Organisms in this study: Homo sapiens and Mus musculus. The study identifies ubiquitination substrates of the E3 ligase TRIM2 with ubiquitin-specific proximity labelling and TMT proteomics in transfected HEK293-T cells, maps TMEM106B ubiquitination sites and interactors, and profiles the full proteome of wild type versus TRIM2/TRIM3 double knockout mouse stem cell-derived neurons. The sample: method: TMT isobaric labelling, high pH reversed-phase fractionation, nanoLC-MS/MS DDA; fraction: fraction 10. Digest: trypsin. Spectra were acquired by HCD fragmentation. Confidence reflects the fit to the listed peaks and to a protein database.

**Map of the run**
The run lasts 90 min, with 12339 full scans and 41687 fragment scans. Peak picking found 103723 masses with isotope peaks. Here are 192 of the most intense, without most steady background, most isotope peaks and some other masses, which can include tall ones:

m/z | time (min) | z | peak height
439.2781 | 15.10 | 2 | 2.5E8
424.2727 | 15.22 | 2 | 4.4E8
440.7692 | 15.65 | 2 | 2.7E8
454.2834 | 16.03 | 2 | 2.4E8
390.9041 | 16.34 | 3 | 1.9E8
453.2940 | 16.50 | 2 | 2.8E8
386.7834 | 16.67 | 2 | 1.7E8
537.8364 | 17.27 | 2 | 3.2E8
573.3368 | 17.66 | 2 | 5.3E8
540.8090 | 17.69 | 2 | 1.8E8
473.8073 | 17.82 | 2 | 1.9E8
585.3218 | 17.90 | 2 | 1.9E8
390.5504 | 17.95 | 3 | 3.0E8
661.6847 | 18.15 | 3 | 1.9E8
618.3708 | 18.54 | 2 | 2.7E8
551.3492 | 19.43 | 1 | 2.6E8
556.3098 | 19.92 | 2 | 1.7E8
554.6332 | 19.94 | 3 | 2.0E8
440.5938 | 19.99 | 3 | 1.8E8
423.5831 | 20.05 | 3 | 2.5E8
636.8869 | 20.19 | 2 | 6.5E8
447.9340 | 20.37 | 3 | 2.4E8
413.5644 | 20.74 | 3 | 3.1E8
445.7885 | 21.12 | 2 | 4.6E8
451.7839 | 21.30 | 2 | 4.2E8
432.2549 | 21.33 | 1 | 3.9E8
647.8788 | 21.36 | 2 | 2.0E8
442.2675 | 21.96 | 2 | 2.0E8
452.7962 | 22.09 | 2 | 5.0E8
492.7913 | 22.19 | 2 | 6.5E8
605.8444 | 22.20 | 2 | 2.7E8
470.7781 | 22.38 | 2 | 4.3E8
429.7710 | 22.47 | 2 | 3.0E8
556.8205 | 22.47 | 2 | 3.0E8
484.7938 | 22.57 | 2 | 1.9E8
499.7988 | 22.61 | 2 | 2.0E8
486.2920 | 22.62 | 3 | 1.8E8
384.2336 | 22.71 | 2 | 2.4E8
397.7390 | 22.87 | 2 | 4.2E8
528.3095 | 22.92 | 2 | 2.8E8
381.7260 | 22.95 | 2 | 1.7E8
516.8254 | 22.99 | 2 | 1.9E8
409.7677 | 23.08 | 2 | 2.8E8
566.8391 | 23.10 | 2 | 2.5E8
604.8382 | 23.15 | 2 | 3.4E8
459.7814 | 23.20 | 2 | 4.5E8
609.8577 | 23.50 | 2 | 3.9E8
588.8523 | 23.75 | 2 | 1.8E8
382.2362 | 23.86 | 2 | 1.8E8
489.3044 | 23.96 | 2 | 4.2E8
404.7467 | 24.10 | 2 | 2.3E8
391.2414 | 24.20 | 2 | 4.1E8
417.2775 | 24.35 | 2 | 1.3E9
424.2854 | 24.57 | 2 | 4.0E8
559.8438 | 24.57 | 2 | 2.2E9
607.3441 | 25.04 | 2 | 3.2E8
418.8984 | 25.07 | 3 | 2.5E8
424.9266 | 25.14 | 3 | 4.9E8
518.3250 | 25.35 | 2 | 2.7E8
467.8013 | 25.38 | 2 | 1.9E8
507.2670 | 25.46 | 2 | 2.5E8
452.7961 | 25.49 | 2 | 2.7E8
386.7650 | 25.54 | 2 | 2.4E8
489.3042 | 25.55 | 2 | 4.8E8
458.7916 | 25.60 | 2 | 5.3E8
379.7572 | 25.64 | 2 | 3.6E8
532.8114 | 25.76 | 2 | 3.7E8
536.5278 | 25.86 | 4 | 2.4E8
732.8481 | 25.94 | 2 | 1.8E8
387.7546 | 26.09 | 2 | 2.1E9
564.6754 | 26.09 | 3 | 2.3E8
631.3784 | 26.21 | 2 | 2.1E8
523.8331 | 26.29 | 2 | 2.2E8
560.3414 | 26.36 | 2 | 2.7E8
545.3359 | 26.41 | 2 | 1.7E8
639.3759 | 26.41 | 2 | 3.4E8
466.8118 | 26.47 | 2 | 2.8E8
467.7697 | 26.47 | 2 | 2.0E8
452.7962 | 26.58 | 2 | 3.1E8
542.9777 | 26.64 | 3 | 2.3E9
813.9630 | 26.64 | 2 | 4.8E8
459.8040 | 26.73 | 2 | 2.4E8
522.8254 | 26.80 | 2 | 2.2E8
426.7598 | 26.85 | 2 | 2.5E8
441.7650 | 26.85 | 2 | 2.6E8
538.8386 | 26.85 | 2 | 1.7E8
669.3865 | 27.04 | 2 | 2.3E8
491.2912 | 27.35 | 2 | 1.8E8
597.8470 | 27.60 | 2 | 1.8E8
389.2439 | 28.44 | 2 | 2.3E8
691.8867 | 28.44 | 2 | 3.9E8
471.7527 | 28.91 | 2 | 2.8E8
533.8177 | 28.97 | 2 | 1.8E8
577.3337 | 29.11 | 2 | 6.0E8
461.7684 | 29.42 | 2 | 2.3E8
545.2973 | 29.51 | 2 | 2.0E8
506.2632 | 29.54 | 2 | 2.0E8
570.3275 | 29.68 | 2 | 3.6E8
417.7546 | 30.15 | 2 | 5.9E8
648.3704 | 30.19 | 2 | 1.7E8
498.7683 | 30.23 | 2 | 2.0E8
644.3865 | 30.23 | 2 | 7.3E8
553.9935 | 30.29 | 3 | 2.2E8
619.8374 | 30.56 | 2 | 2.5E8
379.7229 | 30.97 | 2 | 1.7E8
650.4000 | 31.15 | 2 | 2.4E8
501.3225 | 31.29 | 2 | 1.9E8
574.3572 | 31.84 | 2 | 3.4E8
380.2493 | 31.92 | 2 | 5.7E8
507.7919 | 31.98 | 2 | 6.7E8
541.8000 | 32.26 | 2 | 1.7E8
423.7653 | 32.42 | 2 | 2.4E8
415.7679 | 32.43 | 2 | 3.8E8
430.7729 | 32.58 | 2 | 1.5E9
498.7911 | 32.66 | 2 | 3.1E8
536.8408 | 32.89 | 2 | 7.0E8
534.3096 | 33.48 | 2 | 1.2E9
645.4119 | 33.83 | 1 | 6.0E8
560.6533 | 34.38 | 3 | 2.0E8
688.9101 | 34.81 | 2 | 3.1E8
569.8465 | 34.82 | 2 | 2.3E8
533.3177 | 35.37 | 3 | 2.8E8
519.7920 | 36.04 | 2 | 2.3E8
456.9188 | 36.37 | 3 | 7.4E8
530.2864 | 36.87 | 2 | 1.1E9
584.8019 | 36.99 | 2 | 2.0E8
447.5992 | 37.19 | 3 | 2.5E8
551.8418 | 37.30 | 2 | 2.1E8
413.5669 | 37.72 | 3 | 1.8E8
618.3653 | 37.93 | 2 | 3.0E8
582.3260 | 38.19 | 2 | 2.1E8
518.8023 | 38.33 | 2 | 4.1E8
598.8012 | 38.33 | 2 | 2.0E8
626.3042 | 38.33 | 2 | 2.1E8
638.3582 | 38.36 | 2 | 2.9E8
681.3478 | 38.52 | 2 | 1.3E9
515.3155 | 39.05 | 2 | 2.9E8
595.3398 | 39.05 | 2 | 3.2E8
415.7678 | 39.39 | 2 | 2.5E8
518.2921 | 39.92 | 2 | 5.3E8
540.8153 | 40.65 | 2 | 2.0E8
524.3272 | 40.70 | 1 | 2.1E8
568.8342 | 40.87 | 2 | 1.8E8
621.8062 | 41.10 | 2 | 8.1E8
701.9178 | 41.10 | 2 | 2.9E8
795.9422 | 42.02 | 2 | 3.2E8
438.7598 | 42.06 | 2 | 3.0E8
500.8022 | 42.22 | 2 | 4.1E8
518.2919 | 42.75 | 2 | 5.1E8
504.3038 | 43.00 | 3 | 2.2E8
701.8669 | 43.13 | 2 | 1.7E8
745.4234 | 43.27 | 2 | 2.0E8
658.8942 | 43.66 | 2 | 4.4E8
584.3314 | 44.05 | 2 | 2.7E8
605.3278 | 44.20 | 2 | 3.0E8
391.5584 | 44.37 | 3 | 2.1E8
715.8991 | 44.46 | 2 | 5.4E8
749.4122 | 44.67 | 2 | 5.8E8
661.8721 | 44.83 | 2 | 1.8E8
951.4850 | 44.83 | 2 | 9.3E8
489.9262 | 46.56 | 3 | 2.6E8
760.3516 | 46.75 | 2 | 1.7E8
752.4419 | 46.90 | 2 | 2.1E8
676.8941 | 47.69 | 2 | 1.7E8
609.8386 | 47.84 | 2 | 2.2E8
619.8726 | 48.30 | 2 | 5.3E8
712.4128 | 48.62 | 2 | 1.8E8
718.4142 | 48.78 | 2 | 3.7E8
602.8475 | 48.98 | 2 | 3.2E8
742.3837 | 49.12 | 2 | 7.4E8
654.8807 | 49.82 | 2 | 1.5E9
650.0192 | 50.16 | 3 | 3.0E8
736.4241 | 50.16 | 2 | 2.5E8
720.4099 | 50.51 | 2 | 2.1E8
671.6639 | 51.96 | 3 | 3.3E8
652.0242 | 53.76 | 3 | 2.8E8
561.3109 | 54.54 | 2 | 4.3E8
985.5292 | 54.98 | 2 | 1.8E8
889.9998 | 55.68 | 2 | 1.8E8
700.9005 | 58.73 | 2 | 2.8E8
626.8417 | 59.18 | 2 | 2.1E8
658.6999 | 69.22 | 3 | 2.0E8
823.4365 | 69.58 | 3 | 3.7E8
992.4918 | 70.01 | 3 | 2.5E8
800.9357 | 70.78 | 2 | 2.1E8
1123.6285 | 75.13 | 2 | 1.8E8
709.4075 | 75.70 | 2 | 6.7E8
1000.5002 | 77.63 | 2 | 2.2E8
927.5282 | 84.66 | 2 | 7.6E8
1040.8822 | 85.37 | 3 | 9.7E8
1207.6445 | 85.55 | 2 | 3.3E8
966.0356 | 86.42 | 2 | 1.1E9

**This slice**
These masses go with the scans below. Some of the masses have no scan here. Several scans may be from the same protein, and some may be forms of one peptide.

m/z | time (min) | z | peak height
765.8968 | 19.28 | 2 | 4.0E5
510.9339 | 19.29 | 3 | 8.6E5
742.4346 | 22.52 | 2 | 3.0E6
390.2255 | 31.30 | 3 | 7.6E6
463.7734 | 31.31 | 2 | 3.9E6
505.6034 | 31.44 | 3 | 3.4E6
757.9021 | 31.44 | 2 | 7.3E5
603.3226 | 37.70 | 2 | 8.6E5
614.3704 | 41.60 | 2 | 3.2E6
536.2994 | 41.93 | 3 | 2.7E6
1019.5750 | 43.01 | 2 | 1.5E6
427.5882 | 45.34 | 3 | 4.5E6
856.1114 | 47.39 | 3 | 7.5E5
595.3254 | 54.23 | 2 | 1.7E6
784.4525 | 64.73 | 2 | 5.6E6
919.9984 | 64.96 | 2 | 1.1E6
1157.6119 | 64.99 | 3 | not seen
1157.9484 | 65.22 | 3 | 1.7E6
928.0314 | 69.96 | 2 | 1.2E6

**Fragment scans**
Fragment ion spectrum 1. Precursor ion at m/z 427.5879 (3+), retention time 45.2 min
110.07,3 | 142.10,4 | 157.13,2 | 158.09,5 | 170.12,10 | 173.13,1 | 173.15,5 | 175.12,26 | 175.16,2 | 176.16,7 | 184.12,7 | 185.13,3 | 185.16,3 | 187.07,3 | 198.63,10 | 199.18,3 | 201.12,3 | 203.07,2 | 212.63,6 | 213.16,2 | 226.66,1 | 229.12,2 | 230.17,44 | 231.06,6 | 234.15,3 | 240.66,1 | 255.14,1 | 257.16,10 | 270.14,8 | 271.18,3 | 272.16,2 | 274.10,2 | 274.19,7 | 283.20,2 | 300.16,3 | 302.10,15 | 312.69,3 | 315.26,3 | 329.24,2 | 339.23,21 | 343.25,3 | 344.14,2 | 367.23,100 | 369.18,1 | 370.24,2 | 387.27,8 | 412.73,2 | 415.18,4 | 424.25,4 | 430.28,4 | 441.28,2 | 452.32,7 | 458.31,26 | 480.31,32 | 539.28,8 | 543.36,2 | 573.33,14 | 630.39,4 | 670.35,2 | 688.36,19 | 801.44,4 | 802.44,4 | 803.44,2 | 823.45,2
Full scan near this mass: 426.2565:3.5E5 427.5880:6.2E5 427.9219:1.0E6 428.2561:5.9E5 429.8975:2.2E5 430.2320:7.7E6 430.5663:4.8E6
Fragment matches: 110.07 [Imm-H], 157.13 [internal-AL-CO], 158.09 [y1-NH3], 175.12 [y1], 184.12 [b1++], 185.13 [internal-AL], 185.16 [internal-LV-CO], 187.07 [internal-DA], 201.12 [internal-ID-CO], 203.07 [internal-DD-CO], 213.16 [internal-LV], 229.12 [internal-ID], 230.17 [cleaved tag], 231.06 [internal-DD], 240.66 [b2++], 257.16 [y2-NH3], 274.19 [y2], 300.16 [internal-DAL], 302.10 [internal-DDA], 339.23 [a1], 344.14 [internal-IDD], 367.23 [b1], 370.24 [y3-NH3], 387.27 [y3], 415.18 [internal-IDDA], 441.28 [y4-NH3], 452.32 [a2], 458.31 [y4], 480.31 [b2], 573.33 [y5], 670.35 [y6-H2O], 688.36 [y6], 801.44 [y7], 802.44 [y7 13C], 823.45 [b5]
Interpretation: (tmt)-HIIDDALVR
P(correct): 99%
Source protein: Ubiquitin-protein ligase E3A (Ube3a, O08759)

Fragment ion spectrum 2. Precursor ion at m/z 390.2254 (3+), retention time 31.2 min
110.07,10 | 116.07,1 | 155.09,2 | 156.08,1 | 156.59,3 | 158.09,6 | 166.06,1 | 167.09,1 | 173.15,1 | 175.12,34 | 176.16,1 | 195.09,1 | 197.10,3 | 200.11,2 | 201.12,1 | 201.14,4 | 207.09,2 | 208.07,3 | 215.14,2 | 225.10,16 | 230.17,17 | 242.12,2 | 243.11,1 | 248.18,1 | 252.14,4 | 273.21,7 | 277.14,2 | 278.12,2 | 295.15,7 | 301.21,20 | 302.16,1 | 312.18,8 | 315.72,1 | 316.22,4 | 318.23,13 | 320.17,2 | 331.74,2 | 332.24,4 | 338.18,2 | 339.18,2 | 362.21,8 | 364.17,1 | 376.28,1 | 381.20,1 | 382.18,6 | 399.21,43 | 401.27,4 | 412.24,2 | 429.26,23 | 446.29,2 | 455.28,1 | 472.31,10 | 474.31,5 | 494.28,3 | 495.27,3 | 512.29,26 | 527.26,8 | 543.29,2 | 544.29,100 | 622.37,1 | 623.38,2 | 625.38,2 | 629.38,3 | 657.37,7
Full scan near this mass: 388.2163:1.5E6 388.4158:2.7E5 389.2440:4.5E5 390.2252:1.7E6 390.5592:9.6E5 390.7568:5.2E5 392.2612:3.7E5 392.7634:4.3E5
Fragment matches: 110.07 [Imm-H], 156.59 [y2++], 158.09 [y1-NH3], 175.12 [y1], 197.10 [internal-SH-CO], 200.11 [y3++], 201.12 [internal-LS], 207.09 [internal-SH-H2O], 225.10 [internal-SH], 230.17 [cleaved tag], 273.21 [a1], 295.15 [y2-NH3], 301.21 [b1], 312.18 [y2], 320.17 [internal-LSH-H2O], 338.18 [internal-LSH], 381.20 [y3-H2O], 382.18 [y3-NH3], 399.21 [y3], 401.27 [a2], 412.24 [b2-NH3], 429.26 [b2], 494.28 [y4-H2O], 495.27 [y4-NH3], 512.29 [y4], 527.26 [b3-NH3], 544.29 [b3], 625.38 [y5], 629.38 [a4], 657.37 [b4]
Interpretation: (tmt)-AQDLLSHR
P(correct): 99%
Source protein: Zinc finger CCCH domain-containing protein 13 (Zc3h13, E9Q784)

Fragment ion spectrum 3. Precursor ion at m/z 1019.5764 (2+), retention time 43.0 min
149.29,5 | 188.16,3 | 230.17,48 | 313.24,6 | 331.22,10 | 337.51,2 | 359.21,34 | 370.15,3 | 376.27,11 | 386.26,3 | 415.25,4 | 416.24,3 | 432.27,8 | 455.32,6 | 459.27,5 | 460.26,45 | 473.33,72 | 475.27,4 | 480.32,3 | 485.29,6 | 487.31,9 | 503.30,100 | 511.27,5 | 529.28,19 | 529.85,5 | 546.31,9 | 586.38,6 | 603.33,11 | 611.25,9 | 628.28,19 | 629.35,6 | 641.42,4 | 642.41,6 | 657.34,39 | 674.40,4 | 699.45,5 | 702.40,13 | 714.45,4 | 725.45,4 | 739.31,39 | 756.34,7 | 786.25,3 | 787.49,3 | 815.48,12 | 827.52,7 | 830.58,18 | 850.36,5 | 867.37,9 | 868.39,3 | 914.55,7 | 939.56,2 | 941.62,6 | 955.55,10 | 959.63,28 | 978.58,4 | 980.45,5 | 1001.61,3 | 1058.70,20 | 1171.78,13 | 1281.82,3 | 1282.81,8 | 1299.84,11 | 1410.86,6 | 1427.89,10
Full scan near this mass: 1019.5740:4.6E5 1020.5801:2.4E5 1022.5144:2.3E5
Fragment matches: 230.17 [cleaved tag], 331.22 [a1], 359.21 [b1], 376.27 [y1], 432.27 [a2], 455.32 [y2-H2O], 460.26 [b2], 473.33 [y2], 487.31 [internal-EK(tmt)], 529.85 [y5++], 586.38 [internal-VEK(tmt)], 611.25 [b3], 641.42 [y7-H2O++], 714.45 [y8++], 739.31 [b4], 830.58 [y3], 867.37 [b5], 941.62 [y4-H2O], 959.63 [y4], 980.45 [b6], 1058.70 [y5], 1171.78 [y6], 1281.82 [y7-H2O], 1282.81 [y7-NH3], 1299.84 [y7], 1410.86 [y8-NH3], 1427.89 [y8]
Interpretation: (tmt)-ETC(triox)QQLVEK(tmt)PK(tmt)
P(correct): 90%
Source protein: Zinc finger CCCH domain-containing protein 13 (Zc3h13, E9Q784)

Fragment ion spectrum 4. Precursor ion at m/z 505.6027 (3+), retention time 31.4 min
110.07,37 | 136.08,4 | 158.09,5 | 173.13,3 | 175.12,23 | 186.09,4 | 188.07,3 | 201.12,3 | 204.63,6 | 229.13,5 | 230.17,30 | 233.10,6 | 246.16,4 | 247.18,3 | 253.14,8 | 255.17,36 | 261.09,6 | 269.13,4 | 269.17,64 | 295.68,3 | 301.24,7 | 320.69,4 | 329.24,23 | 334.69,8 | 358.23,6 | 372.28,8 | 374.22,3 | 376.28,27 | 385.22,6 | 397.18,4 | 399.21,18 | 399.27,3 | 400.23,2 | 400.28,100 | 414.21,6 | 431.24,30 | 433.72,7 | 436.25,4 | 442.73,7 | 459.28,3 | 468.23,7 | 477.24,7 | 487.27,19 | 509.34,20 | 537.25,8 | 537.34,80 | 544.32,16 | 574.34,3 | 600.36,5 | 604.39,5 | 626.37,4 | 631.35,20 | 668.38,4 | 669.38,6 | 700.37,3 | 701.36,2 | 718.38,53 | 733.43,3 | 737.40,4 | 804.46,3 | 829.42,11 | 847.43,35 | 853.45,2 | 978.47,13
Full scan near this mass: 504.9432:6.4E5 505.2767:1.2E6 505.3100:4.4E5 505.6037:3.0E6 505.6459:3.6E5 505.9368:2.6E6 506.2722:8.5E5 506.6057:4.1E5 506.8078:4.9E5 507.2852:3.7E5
Fragment matches: 110.07 [Imm-H], 158.09 [y1-NH3], 173.13 [internal-SL-CO], 175.12 [y1], 186.09 [internal-GQ], 201.12 [internal-SL], 229.13 [y2-NH3], 230.17 [cleaved tag], 233.10 [internal-ME-CO], 246.16 [y2], 261.09 [internal-ME], 269.17 [b3++], 301.24 [a1], 329.24 [b1], 334.69 [b4++], 372.28 [a2], 374.22 [y3], 399.21 [b5++], 400.28 [b2], 414.21 [y4-NH3], 431.24 [y4], 433.72 [b6-H2O++], 442.73 [b6++], 477.24 [b7-H2O++], 509.34 [a3], 537.34 [b3], 544.32 [y5], 631.35 [y6], 668.38 [b4], 700.37 [y7-H2O], 701.36 [y7-NH3], 718.38 [y7], 829.42 [y8-H2O], 847.43 [y8], 978.47 [y9]
Interpretation: (tmt)-VAHMESSLGQAR
P(correct): 99%
Source protein: Nestin (Nes, Q6P5H2)

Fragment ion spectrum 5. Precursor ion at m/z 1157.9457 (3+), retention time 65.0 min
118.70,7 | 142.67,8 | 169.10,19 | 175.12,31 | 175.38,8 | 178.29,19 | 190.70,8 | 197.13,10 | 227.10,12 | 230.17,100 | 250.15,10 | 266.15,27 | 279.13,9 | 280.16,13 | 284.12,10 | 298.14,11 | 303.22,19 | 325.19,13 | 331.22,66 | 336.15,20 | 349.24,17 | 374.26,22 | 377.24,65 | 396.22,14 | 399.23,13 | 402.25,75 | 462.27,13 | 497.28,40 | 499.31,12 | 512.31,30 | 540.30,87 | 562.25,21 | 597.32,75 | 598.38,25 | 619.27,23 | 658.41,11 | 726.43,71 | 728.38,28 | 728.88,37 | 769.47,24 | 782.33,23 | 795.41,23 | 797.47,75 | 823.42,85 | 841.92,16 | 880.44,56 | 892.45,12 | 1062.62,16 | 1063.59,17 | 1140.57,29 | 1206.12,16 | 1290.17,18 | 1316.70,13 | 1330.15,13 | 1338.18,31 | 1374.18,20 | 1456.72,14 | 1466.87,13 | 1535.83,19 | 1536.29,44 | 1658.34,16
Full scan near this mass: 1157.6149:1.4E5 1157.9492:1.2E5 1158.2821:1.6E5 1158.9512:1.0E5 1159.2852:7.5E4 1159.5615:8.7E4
Fragment matches: no ion series assigned
Interpretation: unidentified

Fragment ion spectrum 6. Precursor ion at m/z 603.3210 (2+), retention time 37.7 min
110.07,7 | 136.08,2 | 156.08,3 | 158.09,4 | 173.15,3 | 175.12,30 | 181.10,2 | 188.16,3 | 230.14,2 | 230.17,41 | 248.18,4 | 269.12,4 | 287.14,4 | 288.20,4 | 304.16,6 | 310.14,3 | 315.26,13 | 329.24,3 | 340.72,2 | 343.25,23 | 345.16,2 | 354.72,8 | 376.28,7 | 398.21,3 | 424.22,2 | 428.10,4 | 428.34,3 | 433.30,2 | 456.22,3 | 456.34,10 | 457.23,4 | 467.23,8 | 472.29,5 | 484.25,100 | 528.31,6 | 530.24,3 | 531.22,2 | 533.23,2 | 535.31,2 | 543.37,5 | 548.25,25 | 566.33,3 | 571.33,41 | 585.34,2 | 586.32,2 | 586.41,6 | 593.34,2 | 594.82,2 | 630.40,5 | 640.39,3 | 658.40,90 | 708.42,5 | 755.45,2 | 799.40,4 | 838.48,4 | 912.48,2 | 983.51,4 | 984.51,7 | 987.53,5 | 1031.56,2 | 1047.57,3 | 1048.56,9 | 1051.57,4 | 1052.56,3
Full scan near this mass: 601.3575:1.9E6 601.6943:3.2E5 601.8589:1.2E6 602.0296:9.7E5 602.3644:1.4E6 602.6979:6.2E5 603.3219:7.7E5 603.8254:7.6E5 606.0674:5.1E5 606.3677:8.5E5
Fragment matches: 158.09 [y1-NH3], 175.12 [y1], 230.17 [cleaved tag], 287.14 [y2-NH3], 304.16 [y2], 315.26 [a1], 343.25 [b1], 428.34 [a2], 456.34 [b2], 484.25 [y4-CH4SO], 530.24 [y4-H2O], 531.22 [y4-NH3], 543.37 [b3], 548.25 [y4], 630.40 [a4], 640.39 [b4-H2O], 658.40 [b4], 755.45 [b5], 799.40 [y7-CH4SO], 838.48 [b6-CH4SO]
Interpretation: (tmt)-LISDPM(ox)ER
P(correct): 99%
Source protein: Zinc finger CCCH domain-containing protein 13 (Zc3h13, E9Q784)

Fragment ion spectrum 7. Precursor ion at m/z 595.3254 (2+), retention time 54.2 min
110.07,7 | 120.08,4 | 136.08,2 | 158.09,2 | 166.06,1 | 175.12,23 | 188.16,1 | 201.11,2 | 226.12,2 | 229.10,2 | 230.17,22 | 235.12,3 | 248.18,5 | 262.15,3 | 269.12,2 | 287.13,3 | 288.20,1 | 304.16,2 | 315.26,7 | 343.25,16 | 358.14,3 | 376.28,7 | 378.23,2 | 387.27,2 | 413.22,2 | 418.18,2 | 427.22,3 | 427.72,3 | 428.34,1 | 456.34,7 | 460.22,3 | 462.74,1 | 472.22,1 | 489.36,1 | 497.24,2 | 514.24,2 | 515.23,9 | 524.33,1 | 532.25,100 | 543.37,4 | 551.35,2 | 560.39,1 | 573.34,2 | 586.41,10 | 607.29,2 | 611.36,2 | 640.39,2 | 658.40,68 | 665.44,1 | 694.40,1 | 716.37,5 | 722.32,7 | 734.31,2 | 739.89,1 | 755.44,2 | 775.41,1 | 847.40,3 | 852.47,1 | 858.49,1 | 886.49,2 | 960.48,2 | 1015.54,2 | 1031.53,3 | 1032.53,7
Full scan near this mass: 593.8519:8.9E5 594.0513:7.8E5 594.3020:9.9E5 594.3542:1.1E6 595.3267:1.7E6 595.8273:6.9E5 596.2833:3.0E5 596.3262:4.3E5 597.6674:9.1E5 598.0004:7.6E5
Compared with scan 6, the neutral mass is about 15.99 Da lighter. Shared peaks include scan 6's b1, b2, b3, b4, b5, y1 and y2. Shifted by that mass: scan 6's y4 to 532.25.
Fragment matches: 158.09 [y1-NH3], 175.12 [y1], 201.11 [internal-PM-CO], 229.10 [internal-PM], 230.17 [cleaved tag], 287.13 [y2-NH3], 304.16 [y2], 315.26 [a1], 343.25 [b1], 358.14 [internal-PME], 418.18 [y3-NH3], 428.34 [a2], 456.34 [b2], 514.24 [y4-H2O], 515.23 [y4-NH3], 532.25 [y4], 543.37 [b3], 640.39 [b4-H2O], 658.40 [b4], 734.31 [y6], 755.44 [b5], 847.40 [y7], 858.49 [a6], 886.49 [b6], 1015.54 [b7]
Interpretation: (tmt)-LISDPMER
P(correct): 99%
Source protein: Zinc finger CCCH domain-containing protein 13 (Zc3h13, E9Q784)

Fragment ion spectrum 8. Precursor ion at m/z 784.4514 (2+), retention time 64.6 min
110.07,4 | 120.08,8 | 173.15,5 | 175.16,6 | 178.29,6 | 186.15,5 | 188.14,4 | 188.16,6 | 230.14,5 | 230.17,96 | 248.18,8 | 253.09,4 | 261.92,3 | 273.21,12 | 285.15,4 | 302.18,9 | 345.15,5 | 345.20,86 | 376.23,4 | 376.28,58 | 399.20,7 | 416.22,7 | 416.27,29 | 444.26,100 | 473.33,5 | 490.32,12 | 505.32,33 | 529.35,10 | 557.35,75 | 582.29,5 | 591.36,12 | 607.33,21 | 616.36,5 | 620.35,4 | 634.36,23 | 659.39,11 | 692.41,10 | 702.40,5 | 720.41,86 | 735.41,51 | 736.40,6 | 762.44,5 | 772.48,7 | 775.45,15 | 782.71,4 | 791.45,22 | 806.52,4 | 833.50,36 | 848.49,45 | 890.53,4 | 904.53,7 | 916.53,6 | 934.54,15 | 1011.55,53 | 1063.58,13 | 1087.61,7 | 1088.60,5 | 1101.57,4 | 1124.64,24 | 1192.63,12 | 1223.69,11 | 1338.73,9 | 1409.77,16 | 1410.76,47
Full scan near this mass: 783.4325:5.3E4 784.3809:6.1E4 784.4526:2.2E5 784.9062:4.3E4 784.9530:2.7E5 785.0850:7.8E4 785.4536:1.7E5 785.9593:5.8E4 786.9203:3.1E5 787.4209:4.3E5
Fragment matches: 230.17 [cleaved tag], 345.20 [b1], 376.28 [y1], 416.27 [a2], 444.26 [b2], 505.32 [y2], 529.35 [a3], 557.35 [b3], 616.36 [y3-H2O], 634.36 [y3], 702.40 [b4-H2O], 720.41 [b4], 735.41 [y4], 775.45 [parent-H2O++], 833.50 [b5], 848.49 [y5], 916.53 [b6-H2O], 934.54 [b6], 1011.55 [y6], 1063.58 [b7], 1124.64 [y7], 1192.63 [b8]
Interpretation: (tmt)-DVIYLTEEK(tmt)
P(correct): 99%
Source protein: Ubiquitin-protein ligase E3A (Ube3a, O08759)

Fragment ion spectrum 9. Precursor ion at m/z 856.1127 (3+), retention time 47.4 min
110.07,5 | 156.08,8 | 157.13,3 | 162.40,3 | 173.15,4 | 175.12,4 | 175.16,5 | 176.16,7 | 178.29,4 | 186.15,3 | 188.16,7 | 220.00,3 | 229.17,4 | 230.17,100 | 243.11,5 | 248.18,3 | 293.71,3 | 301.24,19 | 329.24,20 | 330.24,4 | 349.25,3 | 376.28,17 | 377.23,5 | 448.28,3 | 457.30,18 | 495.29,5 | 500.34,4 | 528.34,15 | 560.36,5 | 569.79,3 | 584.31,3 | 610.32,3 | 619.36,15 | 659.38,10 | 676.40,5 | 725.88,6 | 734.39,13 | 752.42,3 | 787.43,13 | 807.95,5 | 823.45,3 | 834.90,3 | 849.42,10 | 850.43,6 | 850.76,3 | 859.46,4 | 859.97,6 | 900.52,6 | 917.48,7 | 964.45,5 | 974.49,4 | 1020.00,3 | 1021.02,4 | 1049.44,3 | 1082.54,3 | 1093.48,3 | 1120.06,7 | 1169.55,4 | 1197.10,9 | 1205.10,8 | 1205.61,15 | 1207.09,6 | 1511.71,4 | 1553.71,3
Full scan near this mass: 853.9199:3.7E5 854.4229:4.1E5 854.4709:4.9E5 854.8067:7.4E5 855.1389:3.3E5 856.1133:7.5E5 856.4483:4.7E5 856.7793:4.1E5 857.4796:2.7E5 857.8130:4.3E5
Fragment matches: 230.17 [cleaved tag], 301.24 [a1], 329.24 [b1], 376.28 [y1], 457.30 [b2], 500.34 [a3], 528.34 [b3], 619.36 [y3], 659.38 [b4], 725.88 [y8++], 734.39 [y4], 787.43 [b5], 849.42 [y5], 850.43 [parent-NH3+++], 859.46 [b11++], 859.97 [b11++ 13C], 900.52 [b6], 964.45 [y6], 974.49 [b13++], 1020.00 [y13++], 1093.48 [y7]
Interpretation: (tmt)-VQAMQISEK(tmt)EDDDNEK(tmt)
P(correct): 99%
Source protein: Protein CDV3 (Cdv3, Q4VAA2)

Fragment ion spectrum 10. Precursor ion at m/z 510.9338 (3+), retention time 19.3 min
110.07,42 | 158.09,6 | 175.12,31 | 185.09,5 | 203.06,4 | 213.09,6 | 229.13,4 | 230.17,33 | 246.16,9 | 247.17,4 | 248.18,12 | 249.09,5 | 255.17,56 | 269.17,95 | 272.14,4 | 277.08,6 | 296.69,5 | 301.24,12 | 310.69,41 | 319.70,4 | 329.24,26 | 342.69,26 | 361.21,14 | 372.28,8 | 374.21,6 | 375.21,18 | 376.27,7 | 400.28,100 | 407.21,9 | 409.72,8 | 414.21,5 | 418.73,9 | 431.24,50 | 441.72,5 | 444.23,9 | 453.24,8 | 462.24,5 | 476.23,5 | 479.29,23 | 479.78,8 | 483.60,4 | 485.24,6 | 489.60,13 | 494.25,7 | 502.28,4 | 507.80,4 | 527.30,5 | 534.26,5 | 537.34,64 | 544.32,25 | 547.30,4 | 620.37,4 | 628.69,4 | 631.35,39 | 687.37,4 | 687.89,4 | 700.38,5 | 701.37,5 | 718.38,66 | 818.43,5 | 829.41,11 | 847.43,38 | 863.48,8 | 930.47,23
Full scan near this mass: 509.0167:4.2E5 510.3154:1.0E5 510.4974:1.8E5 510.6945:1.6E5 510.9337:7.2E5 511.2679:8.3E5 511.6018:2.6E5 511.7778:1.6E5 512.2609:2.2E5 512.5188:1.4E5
Relative to scan 4, the neutral mass is about 15.99 Da heavier. Shared peaks include scan 4's y1, y2, y3, y4, y5, y6, y7 and y8. Moved by the same mass, divided by the ion's charge: that scan's b4++ to 342.69, b5++ to 407.21.
Fragment matches: 110.07 [Imm-H], 158.09 [y1-NH3], 175.12 [y1], 229.13 [y2-NH3], 230.17 [cleaved tag], 246.16 [y2], 249.09 [internal-M(ox)E-CO], 269.17 [b3++], 277.08 [internal-M(ox)E], 301.24 [a1], 329.24 [b1], 342.69 [b4++], 372.28 [a2], 374.21 [y3], 400.28 [b2], 407.21 [b5++], 414.21 [y4-NH3], 431.24 [y4], 441.72 [b6-H2O++], 485.24 [b7-H2O++], 489.60 [parent-CH4SO+++], 494.25 [b7++], 537.34 [b3], 544.32 [y5], 620.37 [b4-CH4SO], 631.35 [y6], 700.38 [y7-H2O], 718.38 [y7], 829.41 [y8-H2O], 847.43 [y8], 930.47 [y9-CH4SO]
Interpretation: (tmt)-VAHM(ox)ESSLGQAR
P(correct): 99%
Source protein: Nestin (Nes, Q6P5H2)

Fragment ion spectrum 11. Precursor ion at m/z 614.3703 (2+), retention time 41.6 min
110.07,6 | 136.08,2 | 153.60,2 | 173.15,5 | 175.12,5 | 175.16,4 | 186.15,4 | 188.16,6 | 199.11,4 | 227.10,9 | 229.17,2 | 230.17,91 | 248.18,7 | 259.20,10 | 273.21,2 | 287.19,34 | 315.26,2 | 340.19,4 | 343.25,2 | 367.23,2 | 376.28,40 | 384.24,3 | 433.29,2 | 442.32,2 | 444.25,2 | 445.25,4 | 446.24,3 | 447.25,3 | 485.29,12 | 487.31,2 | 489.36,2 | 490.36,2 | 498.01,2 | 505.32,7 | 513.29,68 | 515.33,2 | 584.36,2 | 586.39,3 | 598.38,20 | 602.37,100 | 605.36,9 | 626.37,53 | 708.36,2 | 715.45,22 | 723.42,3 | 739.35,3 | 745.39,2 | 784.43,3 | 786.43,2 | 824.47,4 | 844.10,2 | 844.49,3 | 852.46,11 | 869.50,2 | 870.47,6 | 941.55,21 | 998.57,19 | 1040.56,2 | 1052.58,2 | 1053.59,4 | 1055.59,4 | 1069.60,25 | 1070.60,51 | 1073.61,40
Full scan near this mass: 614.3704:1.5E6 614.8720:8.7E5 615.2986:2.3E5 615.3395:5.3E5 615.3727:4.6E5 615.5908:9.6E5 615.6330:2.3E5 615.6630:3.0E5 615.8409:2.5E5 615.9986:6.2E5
Fragment matches: 199.11 [internal-PE-CO], 227.10 [internal-PE], 230.17 [cleaved tag], 259.20 [a1], 287.19 [b1], 340.19 [internal-PEL], 376.28 [y1], 384.24 [b2], 485.29 [a3], 487.31 [y2-H2O], 505.32 [y2], 513.29 [b3], 584.36 [y3-H2O], 598.38 [a4], 602.37 [y3], 605.36 [parent-H2O++], 626.37 [b4], 715.45 [y4], 723.42 [b5], 824.47 [a6], 844.49 [y5], 852.46 [b6], 941.55 [y6]
Interpretation: (tmt)-GPELPEK(tmt)
P(correct): 99%
Source protein: Zinc finger CCCH domain-containing protein 13 (Zc3h13, E9Q784)

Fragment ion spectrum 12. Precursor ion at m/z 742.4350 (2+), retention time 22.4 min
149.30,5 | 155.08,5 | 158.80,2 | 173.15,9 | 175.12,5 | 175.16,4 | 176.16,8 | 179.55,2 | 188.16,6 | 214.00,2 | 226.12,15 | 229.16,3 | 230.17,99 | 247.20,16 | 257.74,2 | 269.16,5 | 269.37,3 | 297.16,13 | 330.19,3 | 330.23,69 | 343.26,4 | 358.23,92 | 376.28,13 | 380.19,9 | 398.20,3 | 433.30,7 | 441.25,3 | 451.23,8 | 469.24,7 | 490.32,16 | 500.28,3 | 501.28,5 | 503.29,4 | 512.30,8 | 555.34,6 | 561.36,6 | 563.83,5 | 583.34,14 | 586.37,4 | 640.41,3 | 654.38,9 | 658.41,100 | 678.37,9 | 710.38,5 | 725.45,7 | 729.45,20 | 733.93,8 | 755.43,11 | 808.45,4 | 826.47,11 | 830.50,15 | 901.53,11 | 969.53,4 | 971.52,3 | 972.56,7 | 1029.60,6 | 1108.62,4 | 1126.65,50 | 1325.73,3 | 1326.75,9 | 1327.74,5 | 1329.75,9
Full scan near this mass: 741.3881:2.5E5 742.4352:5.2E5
Fragment matches: 155.08 [internal-PG], 226.12 [internal-PGA], 230.17 [cleaved tag], 297.16 [internal-PGAA], 330.23 [a1], 358.23 [b1], 376.28 [y1], 398.20 [internal-PGAAT], 433.30 [y2], 469.24 [internal-PGAATA], 490.32 [y3], 512.30 [b3], 555.34 [a4], 561.36 [y4], 563.83 [y11++], 583.34 [b4], 654.38 [b5], 658.41 [y5], 729.45 [y6], 733.93 [parent-NH3++], 755.43 [b6], 808.45 [b7-H2O], 826.47 [b7], 830.50 [y7], 901.53 [y8], 1029.60 [y10], 1126.65 [y11]
Interpretation: (tmt)-QPGAATAPAGGK(tmt)
P(correct): 99%
Source protein: SWI/SNF-related matrix-associated actin-dependent regulator of chromatin subfamily E member 1-related (Hmg20b, Q9Z104)

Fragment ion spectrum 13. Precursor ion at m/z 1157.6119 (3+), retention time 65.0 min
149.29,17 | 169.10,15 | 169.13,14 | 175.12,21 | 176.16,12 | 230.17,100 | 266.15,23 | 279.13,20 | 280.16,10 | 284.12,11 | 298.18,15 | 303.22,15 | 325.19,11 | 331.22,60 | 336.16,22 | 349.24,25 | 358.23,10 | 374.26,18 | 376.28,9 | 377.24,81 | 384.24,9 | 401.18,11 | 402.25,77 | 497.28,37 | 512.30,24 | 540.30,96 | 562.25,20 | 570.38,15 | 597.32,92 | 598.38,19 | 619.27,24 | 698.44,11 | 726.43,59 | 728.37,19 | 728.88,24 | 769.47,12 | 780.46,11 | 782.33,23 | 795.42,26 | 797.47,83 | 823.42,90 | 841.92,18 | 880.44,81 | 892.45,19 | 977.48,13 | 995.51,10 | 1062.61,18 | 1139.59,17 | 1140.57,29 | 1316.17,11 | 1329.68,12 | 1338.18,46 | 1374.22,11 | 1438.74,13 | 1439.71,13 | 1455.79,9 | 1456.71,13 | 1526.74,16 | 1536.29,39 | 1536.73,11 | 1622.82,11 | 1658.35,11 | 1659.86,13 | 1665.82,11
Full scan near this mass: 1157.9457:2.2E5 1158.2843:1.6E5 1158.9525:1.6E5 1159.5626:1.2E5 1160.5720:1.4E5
Fragment matches: 175.12 [y1], 230.17 [cleaved tag], 266.15 [internal-APP], 280.16 [internal-PVT-H2O], 298.18 [internal-PVT], 303.22 [a1], 325.19 [internal-PVQ], 331.22 [b1], 374.26 [a2], 384.24 [b2-H2O], 402.25 [b2], 497.28 [y5], 570.38 [a4], 598.38 [b4], 698.44 [a5], 726.43 [b5], 728.37 [y14++], 728.88 [y14++ 13C], 769.47 [a6], 797.47 [b6], 1062.61 [b9], 1139.59 [y11-NH3], 1536.29 [b28++]
Interpretation: (tmt)-TAPVQAPPAPVTVTETPEPAMPSGVYRPPGAR
P(correct): 90%
Source protein: Protein CDV3 (Cdv3, Q4VAA2)

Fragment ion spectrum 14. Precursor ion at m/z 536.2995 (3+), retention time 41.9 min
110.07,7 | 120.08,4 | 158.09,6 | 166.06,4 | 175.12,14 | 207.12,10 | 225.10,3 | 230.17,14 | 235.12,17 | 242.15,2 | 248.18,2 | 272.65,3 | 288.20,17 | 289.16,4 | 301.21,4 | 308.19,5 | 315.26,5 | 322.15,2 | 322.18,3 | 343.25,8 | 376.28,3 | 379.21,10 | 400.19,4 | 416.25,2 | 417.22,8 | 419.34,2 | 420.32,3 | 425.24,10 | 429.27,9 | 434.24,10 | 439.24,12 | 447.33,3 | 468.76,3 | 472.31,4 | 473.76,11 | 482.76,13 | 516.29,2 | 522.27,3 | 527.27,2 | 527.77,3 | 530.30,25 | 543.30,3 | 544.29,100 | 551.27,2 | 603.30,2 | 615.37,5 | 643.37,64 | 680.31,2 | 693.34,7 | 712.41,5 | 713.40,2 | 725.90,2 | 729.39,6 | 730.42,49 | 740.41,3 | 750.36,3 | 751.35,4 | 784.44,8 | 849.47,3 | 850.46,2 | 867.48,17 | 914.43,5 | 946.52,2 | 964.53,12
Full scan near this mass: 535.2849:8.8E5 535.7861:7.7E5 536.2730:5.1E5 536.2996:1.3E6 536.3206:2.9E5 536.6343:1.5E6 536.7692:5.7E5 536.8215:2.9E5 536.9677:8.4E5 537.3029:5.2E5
Fragment matches: 110.07 [Imm-H], 158.09 [y1-NH3], 175.12 [y1], 207.12 [internal-PH-CO], 225.10 [internal-HS], 230.17 [cleaved tag], 235.12 [internal-PH], 242.15 [internal-LQ], 289.16 [y3], 301.21 [b1], 322.15 [internal-PHS], 400.19 [y4-NH3], 417.22 [y4], 425.24 [y8-H2O++], 429.27 [b2], 434.24 [y8++], 439.24 [b6++], 482.76 [b7++], 516.29 [a3], 527.27 [b3-NH3], 530.30 [y5], 544.29 [b3], 615.37 [a4], 643.37 [b4], 712.41 [y7-H2O], 713.40 [y7-NH3], 730.42 [y7], 740.41 [b5], 849.47 [y8-H2O], 850.46 [y8-NH3], 867.48 [y8], 946.52 [y9-H2O], 964.53 [y9]
Interpretation: (tmt)-AQDVPHSLLQGGR
P(correct): 99%
Source protein: Nestin (Nes, Q6P5H2)

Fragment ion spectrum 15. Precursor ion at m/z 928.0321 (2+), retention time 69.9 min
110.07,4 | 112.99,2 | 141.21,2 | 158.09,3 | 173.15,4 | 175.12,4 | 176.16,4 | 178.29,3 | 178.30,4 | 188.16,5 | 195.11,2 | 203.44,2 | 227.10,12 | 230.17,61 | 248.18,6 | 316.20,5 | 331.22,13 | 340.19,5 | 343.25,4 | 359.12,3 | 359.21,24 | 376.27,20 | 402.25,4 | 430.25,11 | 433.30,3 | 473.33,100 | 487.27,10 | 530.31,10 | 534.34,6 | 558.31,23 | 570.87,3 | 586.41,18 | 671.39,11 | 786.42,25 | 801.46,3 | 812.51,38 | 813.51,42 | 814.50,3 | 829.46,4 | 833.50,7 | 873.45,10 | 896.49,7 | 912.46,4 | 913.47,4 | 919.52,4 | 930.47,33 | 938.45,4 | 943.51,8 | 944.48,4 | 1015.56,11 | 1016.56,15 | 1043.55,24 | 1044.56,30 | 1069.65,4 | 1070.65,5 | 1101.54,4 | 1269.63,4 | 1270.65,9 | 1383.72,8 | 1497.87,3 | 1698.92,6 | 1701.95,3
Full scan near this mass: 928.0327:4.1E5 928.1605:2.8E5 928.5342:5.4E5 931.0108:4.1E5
Fragment matches: 227.10 [internal-PE], 230.17 [cleaved tag], 331.22 [a1], 340.19 [internal-IPE], 359.21 [b1], 376.27 [y1], 402.25 [a2], 430.25 [b2], 473.33 [y2], 487.27 [b3], 530.31 [a4], 558.31 [b4], 586.41 [y3], 671.39 [b5], 786.42 [b6], 812.51 [y5], 873.45 [b7], 912.46 [b8-H2O], 913.47 [b8-H2O 13C], 919.52 [parent-NH3++], 930.47 [b8], 1015.56 [a9], 1043.55 [b9], 1044.56 [b9 13C], 1069.65 [y8], 1070.65 [y8 13C]
Interpretation: (tmt)-EAGALDSGIPELPK(tmt)
P(correct): 99%
Source protein: Nestin (Nes, Q6P5H2)

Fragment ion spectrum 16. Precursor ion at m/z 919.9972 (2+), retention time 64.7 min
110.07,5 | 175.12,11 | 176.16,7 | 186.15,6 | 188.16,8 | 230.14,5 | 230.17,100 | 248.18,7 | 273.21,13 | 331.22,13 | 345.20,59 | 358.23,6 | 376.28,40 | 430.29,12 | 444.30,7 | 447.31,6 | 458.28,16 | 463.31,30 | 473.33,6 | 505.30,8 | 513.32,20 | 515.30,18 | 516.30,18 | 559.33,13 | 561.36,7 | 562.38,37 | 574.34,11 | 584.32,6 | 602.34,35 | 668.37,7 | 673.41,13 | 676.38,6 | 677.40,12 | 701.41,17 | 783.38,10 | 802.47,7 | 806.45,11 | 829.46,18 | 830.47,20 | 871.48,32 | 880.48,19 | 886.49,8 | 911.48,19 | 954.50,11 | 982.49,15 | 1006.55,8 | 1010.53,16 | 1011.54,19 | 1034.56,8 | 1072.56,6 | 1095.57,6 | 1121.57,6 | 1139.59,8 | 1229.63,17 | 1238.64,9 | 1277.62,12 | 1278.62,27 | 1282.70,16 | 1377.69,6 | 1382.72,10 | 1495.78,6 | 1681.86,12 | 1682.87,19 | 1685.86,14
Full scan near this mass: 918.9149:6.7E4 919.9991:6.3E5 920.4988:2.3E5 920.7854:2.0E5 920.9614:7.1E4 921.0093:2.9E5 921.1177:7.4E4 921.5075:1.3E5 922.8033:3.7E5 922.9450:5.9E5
Fragment matches: 230.17 [cleaved tag], 345.20 [b1], 376.28 [y1], 430.29 [a2], 458.28 [b2], 463.31 [y2], 515.30 [b3], 562.38 [y3], 574.34 [a4], 584.32 [b4-H2O], 602.34 [b4], 673.41 [a5], 677.40 [y4], 701.41 [b5], 806.45 [y5], 829.46 [b6], 886.49 [b7], 911.48 [parent-NH3++], 1010.53 [y7], 1011.54 [y7 13C], 1121.57 [y8-NH3], 1277.62 [b10]
Interpretation: (tmt)-DLGSVQGFEDVSK(tmt)
P(correct): 99%
Source protein: Zinc finger CCCH domain-containing protein 13 (Zc3h13, E9Q784)

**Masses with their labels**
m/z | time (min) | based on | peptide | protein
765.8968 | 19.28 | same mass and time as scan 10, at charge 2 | (tmt)-VAHM(ox)ESSLGQAR | Nes
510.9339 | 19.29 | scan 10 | (tmt)-VAHM(ox)ESSLGQAR | Nes
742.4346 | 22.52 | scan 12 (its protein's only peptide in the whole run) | (tmt)-QPGAATAPAGGK(tmt) | Hmg20b (rests on one peptide)
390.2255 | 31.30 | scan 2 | (tmt)-AQDLLSHR | Zc3h13
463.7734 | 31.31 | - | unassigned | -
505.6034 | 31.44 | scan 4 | (tmt)-VAHMESSLGQAR | Nes
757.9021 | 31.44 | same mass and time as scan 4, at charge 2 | (tmt)-VAHMESSLGQAR | Nes
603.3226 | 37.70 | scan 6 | (tmt)-LISDPM(ox)ER | Zc3h13
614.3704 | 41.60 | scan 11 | (tmt)-GPELPEK(tmt) | Zc3h13
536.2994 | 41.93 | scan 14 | (tmt)-AQDVPHSLLQGGR | Nes
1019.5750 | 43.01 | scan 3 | (tmt)-ETC(triox)QQLVEK(tmt)PK(tmt) | Zc3h13
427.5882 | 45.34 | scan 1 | (tmt)-HIIDDALVR | Ube3a
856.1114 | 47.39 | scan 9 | (tmt)-VQAMQISEK(tmt)EDDDNEK(tmt) | Cdv3
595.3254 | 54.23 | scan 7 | (tmt)-LISDPMER | Zc3h13
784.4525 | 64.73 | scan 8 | (tmt)-DVIYLTEEK(tmt) | Ube3a
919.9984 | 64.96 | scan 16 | (tmt)-DLGSVQGFEDVSK(tmt) | Zc3h13
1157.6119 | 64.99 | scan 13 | (tmt)-TAPVQAPPAPVTVTETPEPAMPSGVYRPPGAR | Cdv3
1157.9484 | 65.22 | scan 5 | unassigned | -
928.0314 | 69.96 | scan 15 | (tmt)-EAGALDSGIPELPK(tmt) | Nes

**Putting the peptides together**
- Scans 1 and 8: 2 peptides of Ubiquitin-protein ligase E3A (Ube3a, O08759). These scans cover residues 119-127 and 526-534 of its 870 residues.
- Scans 2, 3, 6, 7, 11 and 16: 5 peptides of Zinc finger CCCH domain-containing protein 13 (Zc3h13, E9Q784). These scans cover residues 628-634, 1010-1017, 1425-1432, 1481-1493 and 1608-1618 of its 1729 residues.
- Scans 4, 10, 14 and 15: 3 peptides of Nestin (Nes, Q6P5H2). These scans cover residues 198-209, 407-419 and 1403-1416 of its 1864 residues.
- Scans 9 and 13: 2 peptides of Protein CDV3 (Cdv3, Q4VAA2). These scans cover residues 125-140 and 167-198 of its 281 residues.